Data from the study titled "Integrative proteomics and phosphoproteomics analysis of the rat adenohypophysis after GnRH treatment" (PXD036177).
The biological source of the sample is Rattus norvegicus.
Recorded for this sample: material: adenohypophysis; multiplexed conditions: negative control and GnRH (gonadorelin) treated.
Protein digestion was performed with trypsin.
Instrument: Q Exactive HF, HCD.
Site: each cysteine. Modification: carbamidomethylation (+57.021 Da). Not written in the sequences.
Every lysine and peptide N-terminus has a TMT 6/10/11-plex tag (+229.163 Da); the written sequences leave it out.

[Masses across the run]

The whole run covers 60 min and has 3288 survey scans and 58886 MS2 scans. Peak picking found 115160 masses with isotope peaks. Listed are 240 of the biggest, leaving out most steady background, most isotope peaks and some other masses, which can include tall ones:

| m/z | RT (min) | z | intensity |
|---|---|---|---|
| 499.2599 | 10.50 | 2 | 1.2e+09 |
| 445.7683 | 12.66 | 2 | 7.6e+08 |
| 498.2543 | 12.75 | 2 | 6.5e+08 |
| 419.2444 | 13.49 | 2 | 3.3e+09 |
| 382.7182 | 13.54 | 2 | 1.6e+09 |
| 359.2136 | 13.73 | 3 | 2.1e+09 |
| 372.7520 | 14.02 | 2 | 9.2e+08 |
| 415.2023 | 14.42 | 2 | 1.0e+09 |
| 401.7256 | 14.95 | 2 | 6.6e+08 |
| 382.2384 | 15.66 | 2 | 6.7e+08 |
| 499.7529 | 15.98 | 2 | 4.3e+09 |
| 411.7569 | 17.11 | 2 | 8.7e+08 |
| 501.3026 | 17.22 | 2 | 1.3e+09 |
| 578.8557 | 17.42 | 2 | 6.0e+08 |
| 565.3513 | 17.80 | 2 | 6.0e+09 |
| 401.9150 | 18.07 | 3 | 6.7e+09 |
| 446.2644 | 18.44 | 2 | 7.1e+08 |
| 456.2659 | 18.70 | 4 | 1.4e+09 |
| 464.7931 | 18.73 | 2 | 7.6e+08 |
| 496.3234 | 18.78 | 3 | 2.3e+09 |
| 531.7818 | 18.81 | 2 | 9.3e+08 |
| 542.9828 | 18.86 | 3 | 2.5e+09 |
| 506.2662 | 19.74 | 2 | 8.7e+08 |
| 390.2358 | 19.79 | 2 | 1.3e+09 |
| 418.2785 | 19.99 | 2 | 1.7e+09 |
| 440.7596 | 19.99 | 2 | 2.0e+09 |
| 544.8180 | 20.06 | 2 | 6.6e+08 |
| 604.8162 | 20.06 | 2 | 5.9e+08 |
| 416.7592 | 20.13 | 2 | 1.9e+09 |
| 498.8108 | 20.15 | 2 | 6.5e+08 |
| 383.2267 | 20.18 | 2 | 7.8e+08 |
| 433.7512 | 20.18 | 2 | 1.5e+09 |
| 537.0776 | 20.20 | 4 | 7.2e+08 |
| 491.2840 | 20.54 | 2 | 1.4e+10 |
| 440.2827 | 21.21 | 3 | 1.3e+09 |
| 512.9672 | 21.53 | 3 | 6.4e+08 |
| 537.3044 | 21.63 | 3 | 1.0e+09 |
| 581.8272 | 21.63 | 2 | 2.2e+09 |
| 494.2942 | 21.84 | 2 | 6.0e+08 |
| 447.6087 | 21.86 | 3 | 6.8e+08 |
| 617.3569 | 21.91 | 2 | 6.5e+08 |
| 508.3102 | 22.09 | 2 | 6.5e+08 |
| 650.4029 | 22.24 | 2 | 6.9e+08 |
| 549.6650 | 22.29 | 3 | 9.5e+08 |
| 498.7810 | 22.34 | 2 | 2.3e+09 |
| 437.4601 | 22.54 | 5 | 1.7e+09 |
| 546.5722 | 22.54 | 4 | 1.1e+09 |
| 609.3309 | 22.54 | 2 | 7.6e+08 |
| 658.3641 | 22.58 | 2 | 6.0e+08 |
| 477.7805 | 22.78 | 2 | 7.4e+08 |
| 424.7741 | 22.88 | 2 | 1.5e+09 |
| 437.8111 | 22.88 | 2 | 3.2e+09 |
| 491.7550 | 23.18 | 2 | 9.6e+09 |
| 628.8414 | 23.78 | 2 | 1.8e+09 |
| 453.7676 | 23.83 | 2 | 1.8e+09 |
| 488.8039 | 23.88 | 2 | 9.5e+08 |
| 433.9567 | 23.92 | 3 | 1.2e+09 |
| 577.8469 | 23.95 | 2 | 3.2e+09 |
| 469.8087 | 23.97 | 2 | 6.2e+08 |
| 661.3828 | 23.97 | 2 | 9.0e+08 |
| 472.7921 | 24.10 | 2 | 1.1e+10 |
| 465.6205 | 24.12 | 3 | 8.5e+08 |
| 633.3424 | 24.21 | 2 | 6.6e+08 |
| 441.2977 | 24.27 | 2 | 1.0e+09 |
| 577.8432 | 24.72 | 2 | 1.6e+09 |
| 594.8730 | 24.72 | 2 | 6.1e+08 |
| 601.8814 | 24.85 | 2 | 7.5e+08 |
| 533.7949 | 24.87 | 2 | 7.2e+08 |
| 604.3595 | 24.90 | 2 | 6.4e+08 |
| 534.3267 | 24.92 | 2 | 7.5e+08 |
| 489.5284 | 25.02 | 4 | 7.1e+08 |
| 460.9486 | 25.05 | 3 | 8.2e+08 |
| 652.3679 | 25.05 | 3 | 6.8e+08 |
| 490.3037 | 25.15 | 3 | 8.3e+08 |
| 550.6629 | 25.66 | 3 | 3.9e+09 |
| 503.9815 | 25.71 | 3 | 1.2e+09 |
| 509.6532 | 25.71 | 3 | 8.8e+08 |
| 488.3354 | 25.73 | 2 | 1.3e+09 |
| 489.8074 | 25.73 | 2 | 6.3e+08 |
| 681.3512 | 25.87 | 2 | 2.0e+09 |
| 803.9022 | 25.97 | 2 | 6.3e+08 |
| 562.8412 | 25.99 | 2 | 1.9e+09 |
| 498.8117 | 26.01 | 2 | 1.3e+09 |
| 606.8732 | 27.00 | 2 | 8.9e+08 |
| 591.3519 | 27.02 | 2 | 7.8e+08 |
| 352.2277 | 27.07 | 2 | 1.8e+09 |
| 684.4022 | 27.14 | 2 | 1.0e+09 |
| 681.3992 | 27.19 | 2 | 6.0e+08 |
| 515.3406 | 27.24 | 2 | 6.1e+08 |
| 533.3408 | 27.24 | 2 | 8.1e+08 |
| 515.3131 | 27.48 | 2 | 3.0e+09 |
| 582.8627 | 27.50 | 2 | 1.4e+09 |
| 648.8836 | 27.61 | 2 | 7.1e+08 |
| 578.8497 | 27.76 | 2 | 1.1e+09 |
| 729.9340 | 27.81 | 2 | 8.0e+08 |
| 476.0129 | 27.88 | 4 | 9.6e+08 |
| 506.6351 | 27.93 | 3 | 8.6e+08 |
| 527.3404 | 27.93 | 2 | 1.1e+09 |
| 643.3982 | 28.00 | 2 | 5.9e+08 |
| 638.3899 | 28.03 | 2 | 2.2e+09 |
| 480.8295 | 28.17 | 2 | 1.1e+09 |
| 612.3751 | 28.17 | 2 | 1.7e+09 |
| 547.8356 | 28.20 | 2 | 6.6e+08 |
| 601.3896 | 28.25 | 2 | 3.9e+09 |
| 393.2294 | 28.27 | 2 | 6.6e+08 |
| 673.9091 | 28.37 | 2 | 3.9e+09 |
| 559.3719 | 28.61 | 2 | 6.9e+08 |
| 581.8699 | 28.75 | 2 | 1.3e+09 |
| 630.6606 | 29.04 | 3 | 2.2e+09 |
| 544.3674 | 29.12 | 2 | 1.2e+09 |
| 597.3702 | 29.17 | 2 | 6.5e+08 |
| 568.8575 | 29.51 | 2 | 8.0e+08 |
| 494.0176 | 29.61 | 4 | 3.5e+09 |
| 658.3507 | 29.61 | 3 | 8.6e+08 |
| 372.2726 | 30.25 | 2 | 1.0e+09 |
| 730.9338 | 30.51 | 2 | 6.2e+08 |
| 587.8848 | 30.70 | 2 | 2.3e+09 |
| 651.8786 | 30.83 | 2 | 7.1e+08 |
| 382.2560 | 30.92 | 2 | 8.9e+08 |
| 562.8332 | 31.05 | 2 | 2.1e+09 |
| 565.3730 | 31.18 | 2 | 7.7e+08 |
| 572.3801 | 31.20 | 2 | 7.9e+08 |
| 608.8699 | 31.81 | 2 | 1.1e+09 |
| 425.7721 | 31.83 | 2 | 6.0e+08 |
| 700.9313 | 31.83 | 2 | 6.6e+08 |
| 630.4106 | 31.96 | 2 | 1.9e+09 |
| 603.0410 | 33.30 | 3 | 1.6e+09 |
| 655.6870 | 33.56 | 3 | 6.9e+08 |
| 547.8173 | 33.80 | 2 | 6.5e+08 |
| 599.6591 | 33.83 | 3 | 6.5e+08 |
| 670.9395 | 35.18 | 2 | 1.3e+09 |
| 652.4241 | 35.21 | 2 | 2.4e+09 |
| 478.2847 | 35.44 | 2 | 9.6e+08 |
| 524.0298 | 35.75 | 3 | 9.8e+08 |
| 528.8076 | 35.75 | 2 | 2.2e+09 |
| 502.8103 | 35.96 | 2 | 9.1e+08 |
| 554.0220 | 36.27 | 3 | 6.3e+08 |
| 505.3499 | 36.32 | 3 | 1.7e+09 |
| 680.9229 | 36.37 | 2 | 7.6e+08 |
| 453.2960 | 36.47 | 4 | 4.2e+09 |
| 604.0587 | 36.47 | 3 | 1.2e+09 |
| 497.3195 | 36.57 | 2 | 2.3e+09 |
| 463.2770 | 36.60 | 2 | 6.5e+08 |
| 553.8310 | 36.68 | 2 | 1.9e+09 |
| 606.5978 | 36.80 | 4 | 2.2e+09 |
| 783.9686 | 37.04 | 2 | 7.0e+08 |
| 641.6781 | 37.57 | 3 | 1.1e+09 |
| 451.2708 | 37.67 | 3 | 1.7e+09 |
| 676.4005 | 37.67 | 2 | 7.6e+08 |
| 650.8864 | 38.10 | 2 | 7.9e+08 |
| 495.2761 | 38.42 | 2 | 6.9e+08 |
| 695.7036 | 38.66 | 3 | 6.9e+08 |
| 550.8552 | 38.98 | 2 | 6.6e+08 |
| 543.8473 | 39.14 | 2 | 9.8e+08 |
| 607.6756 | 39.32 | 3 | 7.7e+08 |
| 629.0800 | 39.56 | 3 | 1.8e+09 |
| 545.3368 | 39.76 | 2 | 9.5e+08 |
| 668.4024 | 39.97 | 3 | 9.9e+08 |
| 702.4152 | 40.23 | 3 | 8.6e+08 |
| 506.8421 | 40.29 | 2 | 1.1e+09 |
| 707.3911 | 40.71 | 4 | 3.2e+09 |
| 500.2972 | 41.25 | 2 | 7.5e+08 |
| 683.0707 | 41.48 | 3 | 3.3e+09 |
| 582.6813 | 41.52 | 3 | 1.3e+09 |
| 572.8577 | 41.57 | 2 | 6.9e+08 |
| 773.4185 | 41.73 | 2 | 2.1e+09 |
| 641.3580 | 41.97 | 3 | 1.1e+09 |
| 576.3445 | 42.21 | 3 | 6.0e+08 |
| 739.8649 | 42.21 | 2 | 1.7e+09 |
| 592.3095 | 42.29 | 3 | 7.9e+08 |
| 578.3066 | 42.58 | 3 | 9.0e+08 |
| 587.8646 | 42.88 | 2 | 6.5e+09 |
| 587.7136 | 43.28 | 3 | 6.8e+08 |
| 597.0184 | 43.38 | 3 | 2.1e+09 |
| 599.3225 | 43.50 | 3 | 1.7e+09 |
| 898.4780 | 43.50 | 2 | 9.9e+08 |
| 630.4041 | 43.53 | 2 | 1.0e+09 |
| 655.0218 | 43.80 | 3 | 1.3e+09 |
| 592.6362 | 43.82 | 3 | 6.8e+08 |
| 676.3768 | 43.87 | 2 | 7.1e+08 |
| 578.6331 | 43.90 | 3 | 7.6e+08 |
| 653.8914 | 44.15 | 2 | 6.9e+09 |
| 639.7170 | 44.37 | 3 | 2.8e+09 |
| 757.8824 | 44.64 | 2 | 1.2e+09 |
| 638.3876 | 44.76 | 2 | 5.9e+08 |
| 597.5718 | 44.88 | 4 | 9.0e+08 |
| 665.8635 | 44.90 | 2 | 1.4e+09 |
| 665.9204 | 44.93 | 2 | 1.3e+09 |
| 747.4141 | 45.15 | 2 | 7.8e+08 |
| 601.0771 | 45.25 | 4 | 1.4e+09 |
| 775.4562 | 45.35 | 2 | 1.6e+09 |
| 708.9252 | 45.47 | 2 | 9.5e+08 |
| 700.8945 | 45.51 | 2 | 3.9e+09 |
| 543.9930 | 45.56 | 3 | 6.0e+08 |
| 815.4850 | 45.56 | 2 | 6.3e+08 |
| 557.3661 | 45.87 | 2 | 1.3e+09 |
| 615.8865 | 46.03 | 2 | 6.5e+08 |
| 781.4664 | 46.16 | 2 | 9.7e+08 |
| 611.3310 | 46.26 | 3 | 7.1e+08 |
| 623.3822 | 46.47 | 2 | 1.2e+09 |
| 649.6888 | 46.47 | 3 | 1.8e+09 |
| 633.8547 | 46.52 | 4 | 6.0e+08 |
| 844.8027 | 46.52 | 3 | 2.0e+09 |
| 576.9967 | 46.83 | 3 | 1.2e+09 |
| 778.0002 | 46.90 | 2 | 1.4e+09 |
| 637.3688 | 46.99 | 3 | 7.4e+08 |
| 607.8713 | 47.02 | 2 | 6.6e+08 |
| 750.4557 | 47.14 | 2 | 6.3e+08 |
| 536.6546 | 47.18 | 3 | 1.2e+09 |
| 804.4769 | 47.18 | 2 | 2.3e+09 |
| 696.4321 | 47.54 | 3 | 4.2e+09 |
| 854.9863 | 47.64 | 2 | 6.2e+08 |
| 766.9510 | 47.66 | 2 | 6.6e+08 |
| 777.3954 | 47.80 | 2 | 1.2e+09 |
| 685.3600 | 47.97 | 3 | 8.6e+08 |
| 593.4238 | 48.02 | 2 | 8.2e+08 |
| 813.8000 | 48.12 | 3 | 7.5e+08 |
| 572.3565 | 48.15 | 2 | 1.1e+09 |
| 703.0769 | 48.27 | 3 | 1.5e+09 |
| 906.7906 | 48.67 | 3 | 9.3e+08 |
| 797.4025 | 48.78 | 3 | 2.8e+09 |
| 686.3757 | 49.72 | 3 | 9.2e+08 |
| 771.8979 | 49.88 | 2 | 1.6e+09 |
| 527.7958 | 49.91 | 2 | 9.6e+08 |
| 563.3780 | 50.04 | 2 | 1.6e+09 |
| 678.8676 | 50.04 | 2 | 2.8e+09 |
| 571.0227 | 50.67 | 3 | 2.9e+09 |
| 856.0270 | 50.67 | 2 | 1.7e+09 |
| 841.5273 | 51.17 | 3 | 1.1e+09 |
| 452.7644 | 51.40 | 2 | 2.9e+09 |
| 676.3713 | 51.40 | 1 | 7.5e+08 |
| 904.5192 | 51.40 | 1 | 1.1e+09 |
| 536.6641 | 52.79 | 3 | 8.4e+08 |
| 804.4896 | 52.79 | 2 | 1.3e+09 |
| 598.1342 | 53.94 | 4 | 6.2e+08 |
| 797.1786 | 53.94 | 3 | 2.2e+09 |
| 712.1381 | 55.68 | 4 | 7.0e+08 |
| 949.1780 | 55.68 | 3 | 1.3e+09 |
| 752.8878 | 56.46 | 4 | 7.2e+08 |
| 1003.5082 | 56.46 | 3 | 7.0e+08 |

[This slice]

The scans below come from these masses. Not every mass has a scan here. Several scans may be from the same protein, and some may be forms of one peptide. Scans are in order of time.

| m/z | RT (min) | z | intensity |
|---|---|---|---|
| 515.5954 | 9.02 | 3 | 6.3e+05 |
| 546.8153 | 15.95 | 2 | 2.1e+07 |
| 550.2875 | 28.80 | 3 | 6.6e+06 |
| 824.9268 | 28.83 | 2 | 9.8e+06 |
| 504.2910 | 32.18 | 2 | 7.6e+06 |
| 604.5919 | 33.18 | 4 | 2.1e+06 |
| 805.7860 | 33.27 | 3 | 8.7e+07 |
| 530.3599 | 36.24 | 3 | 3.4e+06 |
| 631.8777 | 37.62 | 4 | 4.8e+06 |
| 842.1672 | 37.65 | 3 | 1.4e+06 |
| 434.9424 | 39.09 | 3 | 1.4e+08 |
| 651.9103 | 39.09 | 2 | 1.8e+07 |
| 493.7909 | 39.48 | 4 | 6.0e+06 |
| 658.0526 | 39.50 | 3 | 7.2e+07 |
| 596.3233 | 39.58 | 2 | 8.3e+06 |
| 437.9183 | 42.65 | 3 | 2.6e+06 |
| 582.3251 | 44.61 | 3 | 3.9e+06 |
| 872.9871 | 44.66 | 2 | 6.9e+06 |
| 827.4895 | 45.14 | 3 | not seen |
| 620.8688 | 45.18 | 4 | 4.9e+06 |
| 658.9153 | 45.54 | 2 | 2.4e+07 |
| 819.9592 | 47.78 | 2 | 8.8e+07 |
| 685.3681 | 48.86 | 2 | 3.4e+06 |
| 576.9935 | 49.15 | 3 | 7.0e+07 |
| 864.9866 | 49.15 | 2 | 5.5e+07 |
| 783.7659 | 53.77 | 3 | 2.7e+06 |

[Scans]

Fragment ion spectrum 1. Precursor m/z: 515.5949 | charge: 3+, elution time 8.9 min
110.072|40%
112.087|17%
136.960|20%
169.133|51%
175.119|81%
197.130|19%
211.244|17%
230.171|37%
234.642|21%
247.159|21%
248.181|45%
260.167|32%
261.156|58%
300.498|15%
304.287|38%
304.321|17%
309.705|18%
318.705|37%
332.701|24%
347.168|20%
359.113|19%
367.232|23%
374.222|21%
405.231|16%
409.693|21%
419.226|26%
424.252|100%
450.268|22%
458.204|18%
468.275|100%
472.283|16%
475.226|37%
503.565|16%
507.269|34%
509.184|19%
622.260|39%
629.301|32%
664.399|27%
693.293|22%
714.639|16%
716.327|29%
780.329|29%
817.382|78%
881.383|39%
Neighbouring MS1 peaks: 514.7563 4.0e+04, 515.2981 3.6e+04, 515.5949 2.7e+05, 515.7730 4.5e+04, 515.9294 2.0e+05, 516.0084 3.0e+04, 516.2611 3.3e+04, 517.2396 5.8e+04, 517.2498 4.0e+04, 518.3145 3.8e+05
Assigned peaks:
- 110.072: immonium H
- 112.087: immonium R-NH3
- 175.119: y1
- 230.171: whole tag
- 234.642: b2++
- 332.701: b4++
- 347.168: y3
- 367.232: b1
- 374.222: b5-H2O++
- 450.268: b2-H2O
- 458.204: y4-NH3
- 468.275: b2
- 475.226: y4
- 622.260: y5
- 629.301: y6-CH4SO
- 664.399: b4
- 693.293: y6
- 780.329: y7
- 817.382: y8-CH4SO
- 881.383: y8
Sequence: HTPVTSAM[Oxidation]QGDR (firm, 99%)

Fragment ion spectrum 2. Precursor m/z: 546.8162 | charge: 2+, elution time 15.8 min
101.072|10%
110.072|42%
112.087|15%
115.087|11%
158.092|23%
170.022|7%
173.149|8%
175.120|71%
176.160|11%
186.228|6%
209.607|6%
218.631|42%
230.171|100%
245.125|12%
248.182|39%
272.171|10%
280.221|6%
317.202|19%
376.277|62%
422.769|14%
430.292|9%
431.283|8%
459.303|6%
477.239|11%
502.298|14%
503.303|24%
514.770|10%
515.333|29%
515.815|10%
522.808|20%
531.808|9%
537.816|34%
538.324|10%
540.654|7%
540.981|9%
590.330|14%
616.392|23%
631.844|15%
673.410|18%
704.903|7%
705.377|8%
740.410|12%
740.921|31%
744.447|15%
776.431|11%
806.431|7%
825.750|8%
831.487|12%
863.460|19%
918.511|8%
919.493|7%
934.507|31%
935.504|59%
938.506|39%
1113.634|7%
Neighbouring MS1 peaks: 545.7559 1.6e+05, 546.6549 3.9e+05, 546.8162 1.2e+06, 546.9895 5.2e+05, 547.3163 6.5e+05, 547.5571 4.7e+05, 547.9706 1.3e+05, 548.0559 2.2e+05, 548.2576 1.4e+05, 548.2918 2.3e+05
Assigned peaks:
- 112.087: immonium R-NH3
- 158.092: y1-NH3
- 175.120: y1
- 230.171: whole tag
- 245.125: y2-NH3
- 317.202: b1
- 477.239: y5
- 503.303: b3
- 537.816: p-H2O++
- 590.330: y6
- 616.392: b4
- 673.410: b5
- 744.447: b6
- 776.431: y8
- 831.487: b7
- 918.511: b8
Sequence: SSVIGASSR (firm, 99%)

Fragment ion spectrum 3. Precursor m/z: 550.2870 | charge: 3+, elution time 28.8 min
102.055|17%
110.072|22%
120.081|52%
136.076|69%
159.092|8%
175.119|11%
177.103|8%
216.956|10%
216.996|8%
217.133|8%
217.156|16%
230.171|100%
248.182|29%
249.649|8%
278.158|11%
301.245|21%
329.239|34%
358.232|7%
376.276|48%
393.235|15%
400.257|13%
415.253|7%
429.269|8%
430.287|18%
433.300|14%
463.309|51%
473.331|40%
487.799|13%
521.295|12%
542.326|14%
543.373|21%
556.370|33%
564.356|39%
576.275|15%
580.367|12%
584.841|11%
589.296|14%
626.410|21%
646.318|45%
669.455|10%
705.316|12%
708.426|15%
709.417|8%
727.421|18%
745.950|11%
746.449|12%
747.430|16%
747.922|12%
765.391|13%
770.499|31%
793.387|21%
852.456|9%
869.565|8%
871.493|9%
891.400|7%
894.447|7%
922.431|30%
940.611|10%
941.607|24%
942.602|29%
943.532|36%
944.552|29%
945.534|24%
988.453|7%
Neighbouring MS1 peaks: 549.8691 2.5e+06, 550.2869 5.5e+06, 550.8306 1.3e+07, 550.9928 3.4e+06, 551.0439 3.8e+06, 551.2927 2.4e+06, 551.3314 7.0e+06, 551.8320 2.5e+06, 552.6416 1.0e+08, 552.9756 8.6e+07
Assigned peaks:
- 102.055: immonium E
- 120.081: immonium F
- 136.076: immonium Y
- 230.171: whole tag
- 358.232: b1
- 376.276: y1
- 429.269: b2
- 463.309: y2
- 564.356: y3
- 589.296: b3
- 646.318: b4
- 709.417: y4-H2O
- 727.421: y4
- 765.391: a5
- 793.387: b5
- 922.431: b6
Sequence: QACGFEYTSK (firm, 99%)

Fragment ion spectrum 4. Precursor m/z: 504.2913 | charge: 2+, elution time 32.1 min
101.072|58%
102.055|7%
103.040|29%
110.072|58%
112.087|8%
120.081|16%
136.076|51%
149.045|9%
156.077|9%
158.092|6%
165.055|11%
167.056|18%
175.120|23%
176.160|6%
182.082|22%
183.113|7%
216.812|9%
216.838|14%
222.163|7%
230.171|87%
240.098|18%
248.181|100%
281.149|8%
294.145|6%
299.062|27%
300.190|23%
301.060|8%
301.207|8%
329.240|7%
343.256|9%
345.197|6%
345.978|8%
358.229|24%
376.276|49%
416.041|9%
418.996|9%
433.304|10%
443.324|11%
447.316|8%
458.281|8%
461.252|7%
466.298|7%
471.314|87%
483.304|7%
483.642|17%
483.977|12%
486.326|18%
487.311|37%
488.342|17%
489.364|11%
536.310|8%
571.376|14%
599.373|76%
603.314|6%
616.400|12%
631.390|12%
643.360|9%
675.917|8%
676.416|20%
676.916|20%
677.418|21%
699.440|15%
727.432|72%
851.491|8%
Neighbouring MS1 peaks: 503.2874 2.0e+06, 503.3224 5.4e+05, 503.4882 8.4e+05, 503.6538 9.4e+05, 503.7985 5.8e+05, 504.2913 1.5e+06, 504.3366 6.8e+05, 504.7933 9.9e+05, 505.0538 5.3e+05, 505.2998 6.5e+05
Assigned peaks:
- 101.072: immonium Q
- 136.076: immonium Y
- 182.082: y1
- 230.171: whole tag
- 281.149: y2
- 301.207: b1
- 358.229: b2
- 471.314: b3
- 571.376: a4
- 599.373: b4
- 699.440: a5
- 727.432: b5
Sequence: AGIQQVY (firm, 98%)

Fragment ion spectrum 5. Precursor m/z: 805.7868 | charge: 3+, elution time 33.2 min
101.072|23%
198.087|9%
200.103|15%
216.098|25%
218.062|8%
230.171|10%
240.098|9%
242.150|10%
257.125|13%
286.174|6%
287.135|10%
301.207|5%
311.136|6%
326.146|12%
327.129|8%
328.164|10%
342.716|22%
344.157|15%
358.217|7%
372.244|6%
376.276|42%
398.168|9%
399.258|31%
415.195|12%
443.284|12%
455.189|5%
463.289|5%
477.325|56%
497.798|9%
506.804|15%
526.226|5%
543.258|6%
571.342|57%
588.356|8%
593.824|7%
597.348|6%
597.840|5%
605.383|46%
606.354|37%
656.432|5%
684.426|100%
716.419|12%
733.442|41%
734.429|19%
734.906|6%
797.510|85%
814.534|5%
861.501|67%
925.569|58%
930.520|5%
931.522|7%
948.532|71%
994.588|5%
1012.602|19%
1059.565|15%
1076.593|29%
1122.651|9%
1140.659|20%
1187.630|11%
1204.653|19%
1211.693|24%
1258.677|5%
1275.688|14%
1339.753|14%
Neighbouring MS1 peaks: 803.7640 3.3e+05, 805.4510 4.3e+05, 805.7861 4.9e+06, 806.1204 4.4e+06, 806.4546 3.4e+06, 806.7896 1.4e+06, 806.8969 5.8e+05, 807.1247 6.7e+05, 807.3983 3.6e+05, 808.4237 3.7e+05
Assigned peaks:
- 101.072: immonium Q
- 198.087: internal QS-H2O
- 200.103: internal AQ
- 216.098: internal QS
- 230.171: whole tag
- 242.150: internal QL
- 257.125: internal QQ
- 287.135: internal SQA
- 301.207: b1
- 326.146: internal QSQ-H2O
- 328.164: internal QAQ
- 344.157: internal QSQ
- 358.217: y4-H2O++
- 372.244: b2
- 376.276: y1
- 415.195: internal QSQA
- 443.284: b3
- 477.325: y2
- 571.342: b4
- 588.356: y3-NH3
- 593.824: y9-H2O++
- 605.383: y3
- 656.432: a5
- 684.426: b5
- 716.419: y4-NH3
- 733.442: y4
- 797.510: b6
- 861.501: y6
- 925.569: b7
- 930.520: y7-H2O
- 948.532: y7
- 994.588: b8-H2O
- 1012.602: b8
- 1059.565: y8-NH3
- 1076.593: y8
- 1122.651: b9-H2O
- 1140.659: b9
- 1187.630: y9-NH3
- 1204.653: y9
- 1211.693: b10
- 1275.688: y10
- 1339.753: b11
Sequence: AAAQLLQSQAQQSGAQQTK (firm, 99%)

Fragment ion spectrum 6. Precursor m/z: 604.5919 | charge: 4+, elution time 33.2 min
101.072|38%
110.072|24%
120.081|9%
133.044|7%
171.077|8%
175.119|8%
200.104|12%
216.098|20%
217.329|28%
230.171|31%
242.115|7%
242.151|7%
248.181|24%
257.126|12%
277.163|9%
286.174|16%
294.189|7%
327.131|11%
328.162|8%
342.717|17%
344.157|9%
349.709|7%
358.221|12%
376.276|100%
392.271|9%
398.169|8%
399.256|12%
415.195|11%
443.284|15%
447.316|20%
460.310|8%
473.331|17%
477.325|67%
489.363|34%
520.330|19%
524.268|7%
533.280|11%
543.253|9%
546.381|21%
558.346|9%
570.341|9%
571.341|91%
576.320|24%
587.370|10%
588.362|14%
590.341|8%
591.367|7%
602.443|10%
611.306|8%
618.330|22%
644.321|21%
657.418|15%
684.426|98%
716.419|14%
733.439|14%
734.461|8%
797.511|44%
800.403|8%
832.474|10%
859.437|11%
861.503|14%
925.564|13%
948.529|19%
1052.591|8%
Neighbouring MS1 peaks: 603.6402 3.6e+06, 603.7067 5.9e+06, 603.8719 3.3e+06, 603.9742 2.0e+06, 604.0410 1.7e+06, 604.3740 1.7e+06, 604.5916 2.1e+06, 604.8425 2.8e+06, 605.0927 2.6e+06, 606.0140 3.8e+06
Same neutral mass as scan 5, at another charge and at about the same time. Recurring here: that scan's b5, b6, b7, y1, y2, y4, y6 and y7.
Assigned peaks:
- 101.072: immonium Q
- 200.104: internal AQ
- 216.098: internal QS
- 230.171: whole tag
- 242.151: internal QL
- 257.126: internal QQ
- 294.189: y3-H2O++
- 328.162: internal QAQ
- 344.157: internal QSQ
- 358.221: y4-H2O++
- 376.276: y1
- 415.195: internal QSQA
- 443.284: b3
- 477.325: y2
- 571.341: b4
- 587.370: y3-H2O
- 588.362: y3-NH3
- 684.426: b5
- 716.419: y4-NH3
- 733.439: y4
- 797.511: b6
- 861.503: y6
- 925.564: b7
- 948.529: y7
Sequence: AAAQLLQSQAQQSGAQQTK (firm, 99%)

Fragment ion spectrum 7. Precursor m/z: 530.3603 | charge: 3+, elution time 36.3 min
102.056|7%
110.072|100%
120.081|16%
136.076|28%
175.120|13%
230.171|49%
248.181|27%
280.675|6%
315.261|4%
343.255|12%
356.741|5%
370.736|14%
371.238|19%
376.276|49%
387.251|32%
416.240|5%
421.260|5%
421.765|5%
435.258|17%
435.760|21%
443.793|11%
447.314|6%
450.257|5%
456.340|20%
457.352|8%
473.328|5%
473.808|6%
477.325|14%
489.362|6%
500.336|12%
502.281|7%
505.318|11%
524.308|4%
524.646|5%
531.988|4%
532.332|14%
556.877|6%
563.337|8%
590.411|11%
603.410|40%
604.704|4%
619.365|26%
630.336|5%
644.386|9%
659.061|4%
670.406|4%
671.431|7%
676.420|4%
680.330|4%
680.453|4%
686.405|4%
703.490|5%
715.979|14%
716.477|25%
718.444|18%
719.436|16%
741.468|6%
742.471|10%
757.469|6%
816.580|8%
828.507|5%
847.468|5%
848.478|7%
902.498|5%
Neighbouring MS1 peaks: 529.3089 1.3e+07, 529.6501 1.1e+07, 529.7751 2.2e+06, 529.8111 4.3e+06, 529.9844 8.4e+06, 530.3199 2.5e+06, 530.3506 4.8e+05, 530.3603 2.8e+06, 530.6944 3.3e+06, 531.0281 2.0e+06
Assigned peaks:
- 230.171: whole tag
- 376.276: y1
- 387.251: b3++
- 443.793: b4++
- 477.325: y2
- 500.336: b5++
- 556.877: b6++
- 590.411: y3
- 703.490: y4
- 816.580: y5
Sequence: AKDLIITK (good, 95%)

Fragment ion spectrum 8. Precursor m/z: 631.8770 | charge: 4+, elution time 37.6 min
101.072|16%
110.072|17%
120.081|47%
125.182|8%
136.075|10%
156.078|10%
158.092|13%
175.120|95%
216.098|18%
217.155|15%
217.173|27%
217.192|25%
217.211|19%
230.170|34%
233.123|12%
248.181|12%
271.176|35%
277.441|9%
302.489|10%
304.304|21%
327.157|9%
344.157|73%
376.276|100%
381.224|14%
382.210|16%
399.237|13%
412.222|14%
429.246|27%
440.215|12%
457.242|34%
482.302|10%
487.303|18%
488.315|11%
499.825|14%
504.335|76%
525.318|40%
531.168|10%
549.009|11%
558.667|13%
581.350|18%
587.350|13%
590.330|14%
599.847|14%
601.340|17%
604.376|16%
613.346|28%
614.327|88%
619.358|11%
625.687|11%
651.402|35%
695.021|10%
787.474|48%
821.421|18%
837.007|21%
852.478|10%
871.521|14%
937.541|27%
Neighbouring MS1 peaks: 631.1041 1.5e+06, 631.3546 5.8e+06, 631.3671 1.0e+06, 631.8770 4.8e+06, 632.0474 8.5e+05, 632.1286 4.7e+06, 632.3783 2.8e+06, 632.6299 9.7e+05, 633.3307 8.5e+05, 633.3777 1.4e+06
Assigned peaks:
- 101.072: immonium Q
- 120.081: immonium F
- 230.170: whole tag
- 376.276: y1
- 482.302: b6+++
- 487.303: y2-NH3
- 504.335: y2
- 525.318: b7+++
- 587.350: b9+++
- 651.402: y3
- 787.474: b7++
- 837.007: b8++
- 852.478: y5
- 871.521: b9-H2O++
- 937.541: b10++
Sequence: KKELEEEVSNFQK (firm, 99%)

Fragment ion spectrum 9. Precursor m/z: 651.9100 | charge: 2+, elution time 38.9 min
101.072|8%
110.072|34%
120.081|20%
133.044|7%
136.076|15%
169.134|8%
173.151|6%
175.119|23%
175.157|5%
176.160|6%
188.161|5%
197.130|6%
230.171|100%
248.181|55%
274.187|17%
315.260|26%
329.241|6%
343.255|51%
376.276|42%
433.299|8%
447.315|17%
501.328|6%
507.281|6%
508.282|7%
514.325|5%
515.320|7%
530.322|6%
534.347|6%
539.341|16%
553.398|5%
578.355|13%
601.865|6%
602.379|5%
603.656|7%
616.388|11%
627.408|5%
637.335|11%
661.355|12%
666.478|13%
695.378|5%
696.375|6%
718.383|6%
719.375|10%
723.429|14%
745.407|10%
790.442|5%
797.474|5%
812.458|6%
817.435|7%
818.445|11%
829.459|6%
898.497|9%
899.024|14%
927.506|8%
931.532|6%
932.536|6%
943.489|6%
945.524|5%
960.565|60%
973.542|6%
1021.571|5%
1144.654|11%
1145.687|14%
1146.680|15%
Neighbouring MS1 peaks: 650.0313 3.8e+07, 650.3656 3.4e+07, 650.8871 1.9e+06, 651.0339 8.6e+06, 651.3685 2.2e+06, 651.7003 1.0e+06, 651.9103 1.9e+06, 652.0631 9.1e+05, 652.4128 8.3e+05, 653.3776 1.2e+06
Assigned peaks:
- 110.072: immonium H
- 175.119: y1
- 230.171: whole tag
- 274.187: y2
- 315.260: a1
- 343.255: b1
- 515.320: b7++
- 553.398: b3
- 666.478: b4
- 960.565: y8
Sequence: LPLLPHEVR (good, 95%)

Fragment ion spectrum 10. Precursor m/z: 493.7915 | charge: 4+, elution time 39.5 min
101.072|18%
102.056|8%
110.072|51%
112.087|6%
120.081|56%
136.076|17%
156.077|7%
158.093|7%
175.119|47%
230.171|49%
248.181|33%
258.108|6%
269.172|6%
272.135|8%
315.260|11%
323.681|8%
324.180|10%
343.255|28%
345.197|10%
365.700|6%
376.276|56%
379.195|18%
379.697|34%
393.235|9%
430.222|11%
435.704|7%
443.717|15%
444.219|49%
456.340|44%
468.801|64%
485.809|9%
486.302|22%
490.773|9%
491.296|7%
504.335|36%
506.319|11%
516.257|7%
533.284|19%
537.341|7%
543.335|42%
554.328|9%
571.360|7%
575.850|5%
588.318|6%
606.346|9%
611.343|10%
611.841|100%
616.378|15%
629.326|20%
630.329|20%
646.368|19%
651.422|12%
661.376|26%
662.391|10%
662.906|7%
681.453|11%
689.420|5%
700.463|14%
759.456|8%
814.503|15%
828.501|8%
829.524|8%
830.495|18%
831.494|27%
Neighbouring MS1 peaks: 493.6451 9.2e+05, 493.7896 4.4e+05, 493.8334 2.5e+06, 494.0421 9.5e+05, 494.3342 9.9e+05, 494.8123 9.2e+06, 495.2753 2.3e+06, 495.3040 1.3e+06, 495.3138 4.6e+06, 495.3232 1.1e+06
Assigned peaks:
- 101.072: immonium Q
- 102.056: immonium E
- 120.081: immonium F
- 136.076: immonium Y
- 230.171: whole tag
- 376.276: y1
- 393.235: b1
- 504.335: y2
- 506.319: b2
- 554.328: b5++
- 588.318: internal DKD
- 611.841: b6++
- 661.376: b7++
Sequence: YIEDKDVFQK (firm, 99%)

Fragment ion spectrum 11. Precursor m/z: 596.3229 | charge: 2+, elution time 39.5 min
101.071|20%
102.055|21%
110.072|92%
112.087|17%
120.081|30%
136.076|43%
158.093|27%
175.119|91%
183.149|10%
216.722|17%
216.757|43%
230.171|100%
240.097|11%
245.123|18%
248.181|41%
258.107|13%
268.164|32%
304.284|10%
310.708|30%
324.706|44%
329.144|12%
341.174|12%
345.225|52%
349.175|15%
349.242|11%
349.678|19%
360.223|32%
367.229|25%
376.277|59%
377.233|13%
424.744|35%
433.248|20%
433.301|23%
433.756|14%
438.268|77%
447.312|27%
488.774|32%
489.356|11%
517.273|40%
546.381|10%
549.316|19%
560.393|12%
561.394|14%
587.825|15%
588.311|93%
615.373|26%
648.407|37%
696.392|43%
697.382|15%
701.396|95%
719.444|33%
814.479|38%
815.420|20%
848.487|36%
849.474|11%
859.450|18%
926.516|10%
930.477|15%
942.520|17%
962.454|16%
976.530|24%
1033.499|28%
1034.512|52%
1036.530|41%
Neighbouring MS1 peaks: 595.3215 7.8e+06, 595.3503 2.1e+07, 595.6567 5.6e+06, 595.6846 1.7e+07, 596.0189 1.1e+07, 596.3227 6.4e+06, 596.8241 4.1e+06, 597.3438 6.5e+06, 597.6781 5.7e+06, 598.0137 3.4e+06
Assigned peaks:
- 112.087: immonium R-NH3
- 120.081: immonium F
- 136.076: immonium Y
- 158.093: y1-NH3
- 175.119: y1
- 230.171: whole tag
- 245.123: y2-NH3
- 349.175: y6-NH3++
- 349.242: a1
- 377.233: b1
- 549.316: b3
- 696.392: b4
- 815.420: y7
- 859.450: b5
- 930.477: b6
Sequence: FTAFYASR (firm, 99%)

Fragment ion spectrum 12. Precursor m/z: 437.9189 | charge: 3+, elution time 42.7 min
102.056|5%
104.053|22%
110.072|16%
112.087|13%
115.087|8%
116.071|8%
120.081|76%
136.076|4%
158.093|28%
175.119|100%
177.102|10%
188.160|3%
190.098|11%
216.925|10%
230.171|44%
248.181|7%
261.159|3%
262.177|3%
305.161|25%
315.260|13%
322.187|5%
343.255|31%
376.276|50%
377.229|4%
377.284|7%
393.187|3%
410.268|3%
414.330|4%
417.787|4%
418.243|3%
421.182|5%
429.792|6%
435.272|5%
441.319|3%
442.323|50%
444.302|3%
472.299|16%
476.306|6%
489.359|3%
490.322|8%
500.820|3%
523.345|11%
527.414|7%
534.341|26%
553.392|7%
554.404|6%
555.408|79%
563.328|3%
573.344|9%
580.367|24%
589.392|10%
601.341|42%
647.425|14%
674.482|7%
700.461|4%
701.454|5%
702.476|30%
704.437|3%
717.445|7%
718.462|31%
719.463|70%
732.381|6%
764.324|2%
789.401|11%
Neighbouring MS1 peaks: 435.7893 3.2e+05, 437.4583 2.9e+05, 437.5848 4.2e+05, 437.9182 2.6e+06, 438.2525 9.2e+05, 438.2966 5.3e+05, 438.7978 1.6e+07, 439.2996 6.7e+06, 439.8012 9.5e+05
Assigned peaks:
- 102.056: immonium E
- 104.053: immonium M
- 120.081: immonium F
- 230.171: whole tag
- 262.177: y2++
- 315.260: a1
- 343.255: b1
- 376.276: y1
- 444.302: a2
- 472.299: b2
- 523.345: y2
- 573.344: a3
- 580.367: y3
- 601.341: b3
- 732.381: b4
- 789.401: b5
Sequence: LEEMGFK (fair, 70%); IEEMGFK (speculative, 30%)
These differ only by I and L, which have the same mass.

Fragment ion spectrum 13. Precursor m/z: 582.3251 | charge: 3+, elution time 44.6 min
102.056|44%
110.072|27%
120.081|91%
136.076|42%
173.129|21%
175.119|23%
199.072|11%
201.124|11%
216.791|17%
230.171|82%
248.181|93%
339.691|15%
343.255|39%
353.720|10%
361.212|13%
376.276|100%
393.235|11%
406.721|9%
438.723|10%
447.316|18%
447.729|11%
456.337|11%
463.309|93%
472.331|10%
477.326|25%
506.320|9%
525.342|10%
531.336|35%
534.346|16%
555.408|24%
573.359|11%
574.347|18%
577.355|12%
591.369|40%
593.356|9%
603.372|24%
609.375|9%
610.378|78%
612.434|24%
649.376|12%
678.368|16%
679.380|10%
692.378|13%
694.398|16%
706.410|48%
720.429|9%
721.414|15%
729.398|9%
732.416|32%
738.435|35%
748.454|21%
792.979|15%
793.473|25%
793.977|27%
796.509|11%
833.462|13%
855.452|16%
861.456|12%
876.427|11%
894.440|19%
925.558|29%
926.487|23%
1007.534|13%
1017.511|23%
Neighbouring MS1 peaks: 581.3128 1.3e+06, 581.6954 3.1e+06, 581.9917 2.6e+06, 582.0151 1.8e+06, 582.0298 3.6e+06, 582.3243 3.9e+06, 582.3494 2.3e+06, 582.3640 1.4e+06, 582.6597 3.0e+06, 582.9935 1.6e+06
Assigned peaks:
- 120.081: immonium F
- 230.171: whole tag
- 361.212: y4-NH3++
- 376.276: y1
- 477.326: y2
- 531.336: b3
- 573.359: y3-H2O
- 574.347: y3-NH3
- 591.369: y3
- 678.368: b4
- 720.429: y4-H2O
- 721.414: y4-NH3
- 729.398: b5-CH4SO
- 738.435: y4
- 876.427: b6-H2O
- 894.440: b6
- 1007.534: b7
Sequence: STLM[Oxidation]DTLFNTK (firm, 99%)

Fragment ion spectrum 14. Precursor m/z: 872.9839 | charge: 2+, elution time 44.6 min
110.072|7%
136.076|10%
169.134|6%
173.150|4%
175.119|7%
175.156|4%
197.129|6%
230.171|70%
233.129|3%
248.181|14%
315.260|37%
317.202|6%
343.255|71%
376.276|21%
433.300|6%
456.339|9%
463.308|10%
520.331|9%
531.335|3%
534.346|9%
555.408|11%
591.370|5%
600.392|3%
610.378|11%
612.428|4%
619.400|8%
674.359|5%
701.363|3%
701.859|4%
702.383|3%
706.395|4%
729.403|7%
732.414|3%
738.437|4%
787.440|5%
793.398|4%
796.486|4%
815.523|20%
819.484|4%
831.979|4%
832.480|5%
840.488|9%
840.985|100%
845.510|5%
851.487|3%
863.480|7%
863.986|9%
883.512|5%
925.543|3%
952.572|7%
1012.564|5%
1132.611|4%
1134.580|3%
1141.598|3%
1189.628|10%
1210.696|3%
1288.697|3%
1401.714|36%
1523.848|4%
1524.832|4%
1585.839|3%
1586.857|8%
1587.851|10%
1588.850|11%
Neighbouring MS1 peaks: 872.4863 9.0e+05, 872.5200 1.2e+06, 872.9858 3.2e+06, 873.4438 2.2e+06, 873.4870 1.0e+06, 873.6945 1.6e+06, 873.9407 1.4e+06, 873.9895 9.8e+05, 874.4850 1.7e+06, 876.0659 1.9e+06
Assigned peaks:
- 136.076: immonium Y
- 230.171: whole tag
- 315.260: a1
- 343.255: b1
- 376.276: y1
- 463.308: y2
- 610.378: y3
- 701.363: y10++
- 701.859: y10++ iso1
- 732.414: b4
- 796.486: y5
- 863.480: p-H2O++
- 863.986: p-H2O++ iso1
- 883.512: y6
- 1012.564: y7
- 1141.598: y8
- 1401.714: y10
Sequence: IPYEESSVFSK with an M+1 precursor (good, 90%)

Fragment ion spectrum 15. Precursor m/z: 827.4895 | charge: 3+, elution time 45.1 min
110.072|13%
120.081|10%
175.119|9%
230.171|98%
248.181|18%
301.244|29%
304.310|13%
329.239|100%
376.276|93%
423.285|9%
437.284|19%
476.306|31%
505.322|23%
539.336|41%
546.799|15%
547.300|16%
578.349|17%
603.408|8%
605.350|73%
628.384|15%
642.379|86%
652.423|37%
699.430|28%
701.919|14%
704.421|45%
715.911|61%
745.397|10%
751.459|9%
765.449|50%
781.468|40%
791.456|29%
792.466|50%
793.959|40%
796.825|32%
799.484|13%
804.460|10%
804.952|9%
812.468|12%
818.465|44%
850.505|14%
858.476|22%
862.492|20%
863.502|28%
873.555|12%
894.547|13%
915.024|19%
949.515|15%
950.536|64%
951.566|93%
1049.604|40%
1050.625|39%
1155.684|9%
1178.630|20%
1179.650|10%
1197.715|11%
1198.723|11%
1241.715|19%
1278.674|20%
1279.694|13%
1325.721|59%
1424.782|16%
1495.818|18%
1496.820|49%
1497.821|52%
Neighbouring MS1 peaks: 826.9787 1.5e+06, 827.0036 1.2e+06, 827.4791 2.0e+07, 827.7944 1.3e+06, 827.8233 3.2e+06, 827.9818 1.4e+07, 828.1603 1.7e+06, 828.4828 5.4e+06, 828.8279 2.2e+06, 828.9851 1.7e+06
Assigned peaks:
- 120.081: immonium F
- 230.171: whole tag
- 376.276: y1
- 437.284: b4++
- 505.322: b6-H2O++
- 539.336: y2
- 578.349: b8++
- 642.379: b9++
- 652.423: y3
- 715.911: b10++
- 765.449: b11++
- 781.468: y4
- 793.959: b12++
- 804.460: y13++
- 850.505: b13++
- 873.555: b4
- 894.547: y5
- 915.024: b14++
- 951.566: y6
- 1050.625: y7
- 1155.684: b8
- 1197.715: y8
- 1198.723: y8 iso1
Sequence: KGQTPGGAQFVGLELYK (firm, 99%)
Probably mixed in: VFEVSASSLEK [z=2] - b2 476.306, b3 605.350, b4 704.421, b5 791.456, y5 792.466, b6 862.492, y6 863.502, b7 949.515, y7 950.536, y8 1049.604, b10 1278.674, y10 1325.721

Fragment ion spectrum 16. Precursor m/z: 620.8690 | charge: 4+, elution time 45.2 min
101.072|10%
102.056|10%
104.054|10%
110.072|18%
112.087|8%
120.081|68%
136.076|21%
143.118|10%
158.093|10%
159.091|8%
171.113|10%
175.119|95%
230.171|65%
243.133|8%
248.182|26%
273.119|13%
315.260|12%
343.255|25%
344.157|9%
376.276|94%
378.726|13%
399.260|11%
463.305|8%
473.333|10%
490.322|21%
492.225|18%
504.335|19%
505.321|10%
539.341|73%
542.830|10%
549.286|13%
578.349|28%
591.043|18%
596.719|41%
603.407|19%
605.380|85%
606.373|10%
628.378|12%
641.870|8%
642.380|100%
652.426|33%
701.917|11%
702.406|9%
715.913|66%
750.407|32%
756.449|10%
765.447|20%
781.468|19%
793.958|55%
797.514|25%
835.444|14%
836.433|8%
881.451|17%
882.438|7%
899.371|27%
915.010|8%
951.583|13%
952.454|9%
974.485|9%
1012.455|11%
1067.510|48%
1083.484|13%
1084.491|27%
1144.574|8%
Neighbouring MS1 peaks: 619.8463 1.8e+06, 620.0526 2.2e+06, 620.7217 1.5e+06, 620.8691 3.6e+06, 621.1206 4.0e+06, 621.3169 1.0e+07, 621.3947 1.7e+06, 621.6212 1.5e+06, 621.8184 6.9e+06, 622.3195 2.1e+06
The same neutral mass as scan 15, in a different charge state and at about the same time. The peaks in common include scan 15's b9++, b10++, b11++, b12++, y1, y2, y3 and y4.
Assigned peaks:
- 101.072: immonium Q
- 102.056: immonium E
- 120.081: immonium F
- 136.076: immonium Y
- 143.118: internal GL-CO
- 171.113: internal GL
- 230.171: whole tag
- 243.133: internal LE
- 376.276: y1
- 539.341: y2
- 542.830: b7++
- 578.349: b8++
- 642.380: b9++
- 652.426: y3
- 715.913: b10++
- 756.449: b11-H2O++
- 765.447: b11++
- 781.468: y4
- 793.958: b12++
Sequence: KGQTPGGAQFVGLELYK (firm, 99%)
Probably mixed in: LFMEMADR [z=2] - y1 175.119, b2 490.322, y4 492.225, b4 750.407, b5 881.451, y7 899.371, b7 1067.510

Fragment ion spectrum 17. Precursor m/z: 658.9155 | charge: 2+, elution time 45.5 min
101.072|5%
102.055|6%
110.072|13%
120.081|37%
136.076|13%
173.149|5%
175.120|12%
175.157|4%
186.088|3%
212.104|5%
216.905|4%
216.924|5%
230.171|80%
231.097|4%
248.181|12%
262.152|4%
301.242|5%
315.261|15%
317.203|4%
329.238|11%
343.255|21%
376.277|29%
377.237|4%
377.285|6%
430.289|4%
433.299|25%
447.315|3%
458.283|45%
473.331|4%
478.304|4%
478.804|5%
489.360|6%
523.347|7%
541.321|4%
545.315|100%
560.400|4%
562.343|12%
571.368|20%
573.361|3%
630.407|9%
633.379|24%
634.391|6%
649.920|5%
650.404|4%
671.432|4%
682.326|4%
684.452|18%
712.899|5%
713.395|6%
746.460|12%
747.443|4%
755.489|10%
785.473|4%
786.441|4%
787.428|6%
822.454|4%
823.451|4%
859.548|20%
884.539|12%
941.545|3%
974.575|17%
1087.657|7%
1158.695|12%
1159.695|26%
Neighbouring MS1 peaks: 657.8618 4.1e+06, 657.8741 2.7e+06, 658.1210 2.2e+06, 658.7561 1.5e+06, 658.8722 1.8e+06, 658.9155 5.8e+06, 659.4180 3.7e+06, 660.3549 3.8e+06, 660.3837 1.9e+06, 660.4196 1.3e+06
Assigned peaks:
- 102.055: immonium E
- 230.171: whole tag
- 315.261: a1
- 343.255: b1
- 376.277: y1
- 430.289: a2
- 433.299: y2
- 458.283: b2
- 545.315: y3-NH3
- 562.343: y3
- 571.368: b3
- 633.379: y4
- 650.404: p-NH3++
- 684.452: b4
- 746.460: y5
- 755.489: b5
- 859.548: y6
- 884.539: b6
- 941.545: b7
- 974.575: y7
Sequence: IDLLAEGK (firm, 99%)

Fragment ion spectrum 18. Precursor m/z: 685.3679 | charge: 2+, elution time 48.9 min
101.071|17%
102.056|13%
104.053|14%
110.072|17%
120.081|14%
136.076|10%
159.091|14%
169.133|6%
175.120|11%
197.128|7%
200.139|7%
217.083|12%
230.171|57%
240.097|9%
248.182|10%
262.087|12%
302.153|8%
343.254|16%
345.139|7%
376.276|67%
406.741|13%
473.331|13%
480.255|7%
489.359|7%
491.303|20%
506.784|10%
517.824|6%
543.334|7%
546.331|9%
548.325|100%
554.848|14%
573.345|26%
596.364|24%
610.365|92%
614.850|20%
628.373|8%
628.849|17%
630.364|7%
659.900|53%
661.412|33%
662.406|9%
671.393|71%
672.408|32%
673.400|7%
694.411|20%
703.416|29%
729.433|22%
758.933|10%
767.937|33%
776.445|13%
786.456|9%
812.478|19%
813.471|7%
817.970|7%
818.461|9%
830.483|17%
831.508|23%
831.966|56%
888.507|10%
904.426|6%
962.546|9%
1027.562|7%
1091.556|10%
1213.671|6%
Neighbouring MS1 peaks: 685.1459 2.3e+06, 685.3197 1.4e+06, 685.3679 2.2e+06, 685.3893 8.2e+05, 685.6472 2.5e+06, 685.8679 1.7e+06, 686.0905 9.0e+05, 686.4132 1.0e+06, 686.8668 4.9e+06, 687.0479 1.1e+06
Assigned peaks:
- 102.056: immonium E
- 104.053: immonium M
- 120.081: immonium F
- 230.171: whole tag
- 343.254: b1
- 573.345: b3
- 672.408: b4
- 729.433: b5
- 812.478: b6-H2O
- 830.483: b6
- 1027.562: b8-CH4SO
- 1091.556: b8
Sequence: ITEVGTM[Oxidation]NLF (speculative, 35%); LTEVGTM[Oxidation]NIF (speculative, 35%)
These differ only by I and L, which have the same mass.

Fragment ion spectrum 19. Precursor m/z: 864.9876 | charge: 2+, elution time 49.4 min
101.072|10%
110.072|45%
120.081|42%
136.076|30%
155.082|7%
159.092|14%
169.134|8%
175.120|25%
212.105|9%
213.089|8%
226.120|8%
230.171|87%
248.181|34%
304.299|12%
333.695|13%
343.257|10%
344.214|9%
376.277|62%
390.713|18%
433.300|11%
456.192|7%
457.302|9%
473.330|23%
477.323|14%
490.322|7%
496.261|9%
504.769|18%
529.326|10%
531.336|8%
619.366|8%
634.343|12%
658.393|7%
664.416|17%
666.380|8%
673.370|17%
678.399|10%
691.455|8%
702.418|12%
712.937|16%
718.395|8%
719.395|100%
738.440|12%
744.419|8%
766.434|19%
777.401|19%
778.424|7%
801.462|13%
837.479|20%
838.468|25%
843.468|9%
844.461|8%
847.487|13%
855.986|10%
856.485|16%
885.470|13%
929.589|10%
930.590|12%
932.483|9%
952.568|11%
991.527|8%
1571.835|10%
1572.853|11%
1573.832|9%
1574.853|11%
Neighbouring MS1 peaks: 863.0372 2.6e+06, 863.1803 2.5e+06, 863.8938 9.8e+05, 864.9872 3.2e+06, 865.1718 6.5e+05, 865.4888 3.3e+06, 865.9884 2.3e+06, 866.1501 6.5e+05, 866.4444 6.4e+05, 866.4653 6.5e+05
Compared with scan 13, this peptide measures about 15.99 Da lighter. Shared peaks include that scan's b3, y1, y2 and y4. Shifted by that mass: scan 13's b7 to 991.527.
Assigned peaks:
- 120.081: immonium F
- 230.171: whole tag
- 376.277: y1
- 477.323: y2
- 531.336: b3
- 738.440: y4
- 777.401: b5
- 855.986: p-H2O++
- 856.485: p-H2O++ iso1
- 952.568: y6
- 991.527: b7
Sequence: STLMDTLFNTK (firm, 99%)

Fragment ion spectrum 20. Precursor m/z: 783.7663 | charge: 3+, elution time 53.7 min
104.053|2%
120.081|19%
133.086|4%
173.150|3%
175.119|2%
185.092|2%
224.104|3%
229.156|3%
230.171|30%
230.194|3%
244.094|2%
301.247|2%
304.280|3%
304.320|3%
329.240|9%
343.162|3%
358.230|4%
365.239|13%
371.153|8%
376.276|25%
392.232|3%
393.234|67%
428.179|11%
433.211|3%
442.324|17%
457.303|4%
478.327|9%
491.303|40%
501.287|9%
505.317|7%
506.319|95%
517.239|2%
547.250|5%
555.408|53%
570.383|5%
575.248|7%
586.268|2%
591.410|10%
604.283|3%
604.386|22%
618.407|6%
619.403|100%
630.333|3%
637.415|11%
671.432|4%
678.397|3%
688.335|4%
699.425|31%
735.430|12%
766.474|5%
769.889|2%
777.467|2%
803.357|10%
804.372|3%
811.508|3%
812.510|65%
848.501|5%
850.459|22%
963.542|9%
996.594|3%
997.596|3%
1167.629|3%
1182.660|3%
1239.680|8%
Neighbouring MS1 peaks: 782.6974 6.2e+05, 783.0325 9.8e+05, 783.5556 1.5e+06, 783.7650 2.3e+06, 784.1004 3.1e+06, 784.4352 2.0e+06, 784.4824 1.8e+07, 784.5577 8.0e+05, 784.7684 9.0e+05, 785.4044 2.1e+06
Assigned peaks:
- 104.053: immonium M
- 120.081: immonium F
- 230.171: whole tag
- 244.094: internal GEG
- 358.230: b1
- 376.276: y1
- 428.179: internal PSGEG
- 433.211: internal GFLD
- 457.303: b2
- 491.303: y2
- 570.383: b3
- 575.248: internal PSGEGF
- 604.386: y3
- 671.432: a4
- 699.425: b4
- 735.430: y4
- 812.510: b5
- 850.459: y5
- 963.542: y6
- 996.594: b7
- 997.596: b7 iso1
- 1167.629: y8
- 1182.660: b9
- 1239.680: b10
Sequence: QVLEIPSGEGFLDMIDK (firm, 99%)

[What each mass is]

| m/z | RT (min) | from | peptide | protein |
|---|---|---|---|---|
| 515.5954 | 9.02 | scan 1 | HTPVTSAM[Oxidation]QGDR | Eefsec |
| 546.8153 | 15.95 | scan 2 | SSVIGASSR | Pdcl |
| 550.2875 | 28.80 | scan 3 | QACGFEYTSK | Cul1 |
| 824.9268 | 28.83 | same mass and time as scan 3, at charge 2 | QACGFEYTSK | Cul1 |
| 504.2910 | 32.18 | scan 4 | AGIQQVY | Cul1 |
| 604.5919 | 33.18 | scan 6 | AAAQLLQSQAQQSGAQQTK | Septin11 |
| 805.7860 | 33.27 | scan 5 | AAAQLLQSQAQQSGAQQTK | Septin11 |
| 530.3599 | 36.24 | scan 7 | AKDLIITK | Bcat1 |
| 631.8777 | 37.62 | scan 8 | KKELEEEVSNFQK | Septin11 |
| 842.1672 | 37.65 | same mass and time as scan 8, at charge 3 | KKELEEEVSNFQK | Septin11 |
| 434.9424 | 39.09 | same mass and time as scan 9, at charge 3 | LPLLPHEVR | Get3 |
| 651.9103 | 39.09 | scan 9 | LPLLPHEVR | Get3 |
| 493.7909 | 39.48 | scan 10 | YIEDKDVFQK | Cul1 |
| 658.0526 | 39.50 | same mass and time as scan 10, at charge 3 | YIEDKDVFQK | Cul1 |
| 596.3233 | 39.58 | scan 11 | FTAFYASR | Cul1 |
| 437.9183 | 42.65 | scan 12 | LEEMGFK (I or L uncertain) | Septin11 |
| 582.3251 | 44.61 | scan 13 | STLM[Oxidation]DTLFNTK | Septin11 |
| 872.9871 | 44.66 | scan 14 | IPYEESSVFSK with an M+1 precursor | - |
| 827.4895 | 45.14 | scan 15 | KGQTPGGAQFVGLELYK | Cul1 |
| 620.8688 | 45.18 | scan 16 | KGQTPGGAQFVGLELYK | Cul1 |
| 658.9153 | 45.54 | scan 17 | IDLLAEGK | Eefsec |
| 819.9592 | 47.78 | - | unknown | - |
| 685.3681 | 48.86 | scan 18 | ITEVGTM[Oxidation]NLF (only a guess) | Bcat1 (or a close relative), if the peptide is right |
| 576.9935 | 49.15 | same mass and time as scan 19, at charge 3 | STLMDTLFNTK | Septin11 |
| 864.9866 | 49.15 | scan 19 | STLMDTLFNTK | Septin11 |
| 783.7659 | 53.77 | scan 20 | QVLEIPSGEGFLDMIDK | Pdcl |

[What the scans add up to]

- Scans 1 and 17: 2 peptides of Selenocysteine-specific elongation factor (Eefsec, A0A8I6AN39). These scans cover residues 134-141 and 260-271 of its 586 residues.
- Scans 2 and 20: 2 peptides of Phosducin-like protein (Pdcl, Q63737). These scans cover residues 160-176 and 219-227 of its 301 residues.
- Scans 3, 4, 10, 11, 15 and 16: 5 peptides of Cullin-1 (Cul1, A0A8I5Y0H0). These scans cover residues 26-32, 74-90, 455-464, 494-503 and 566-573 of its 777 residues.
- Scans 5, 6, 8, 12, 13 and 19: 4 peptides of Septin-11 (Septin11, B3GNI6). These scans cover residues 55-65, 302-308, 385-397 and 400-418 of its 431 residues.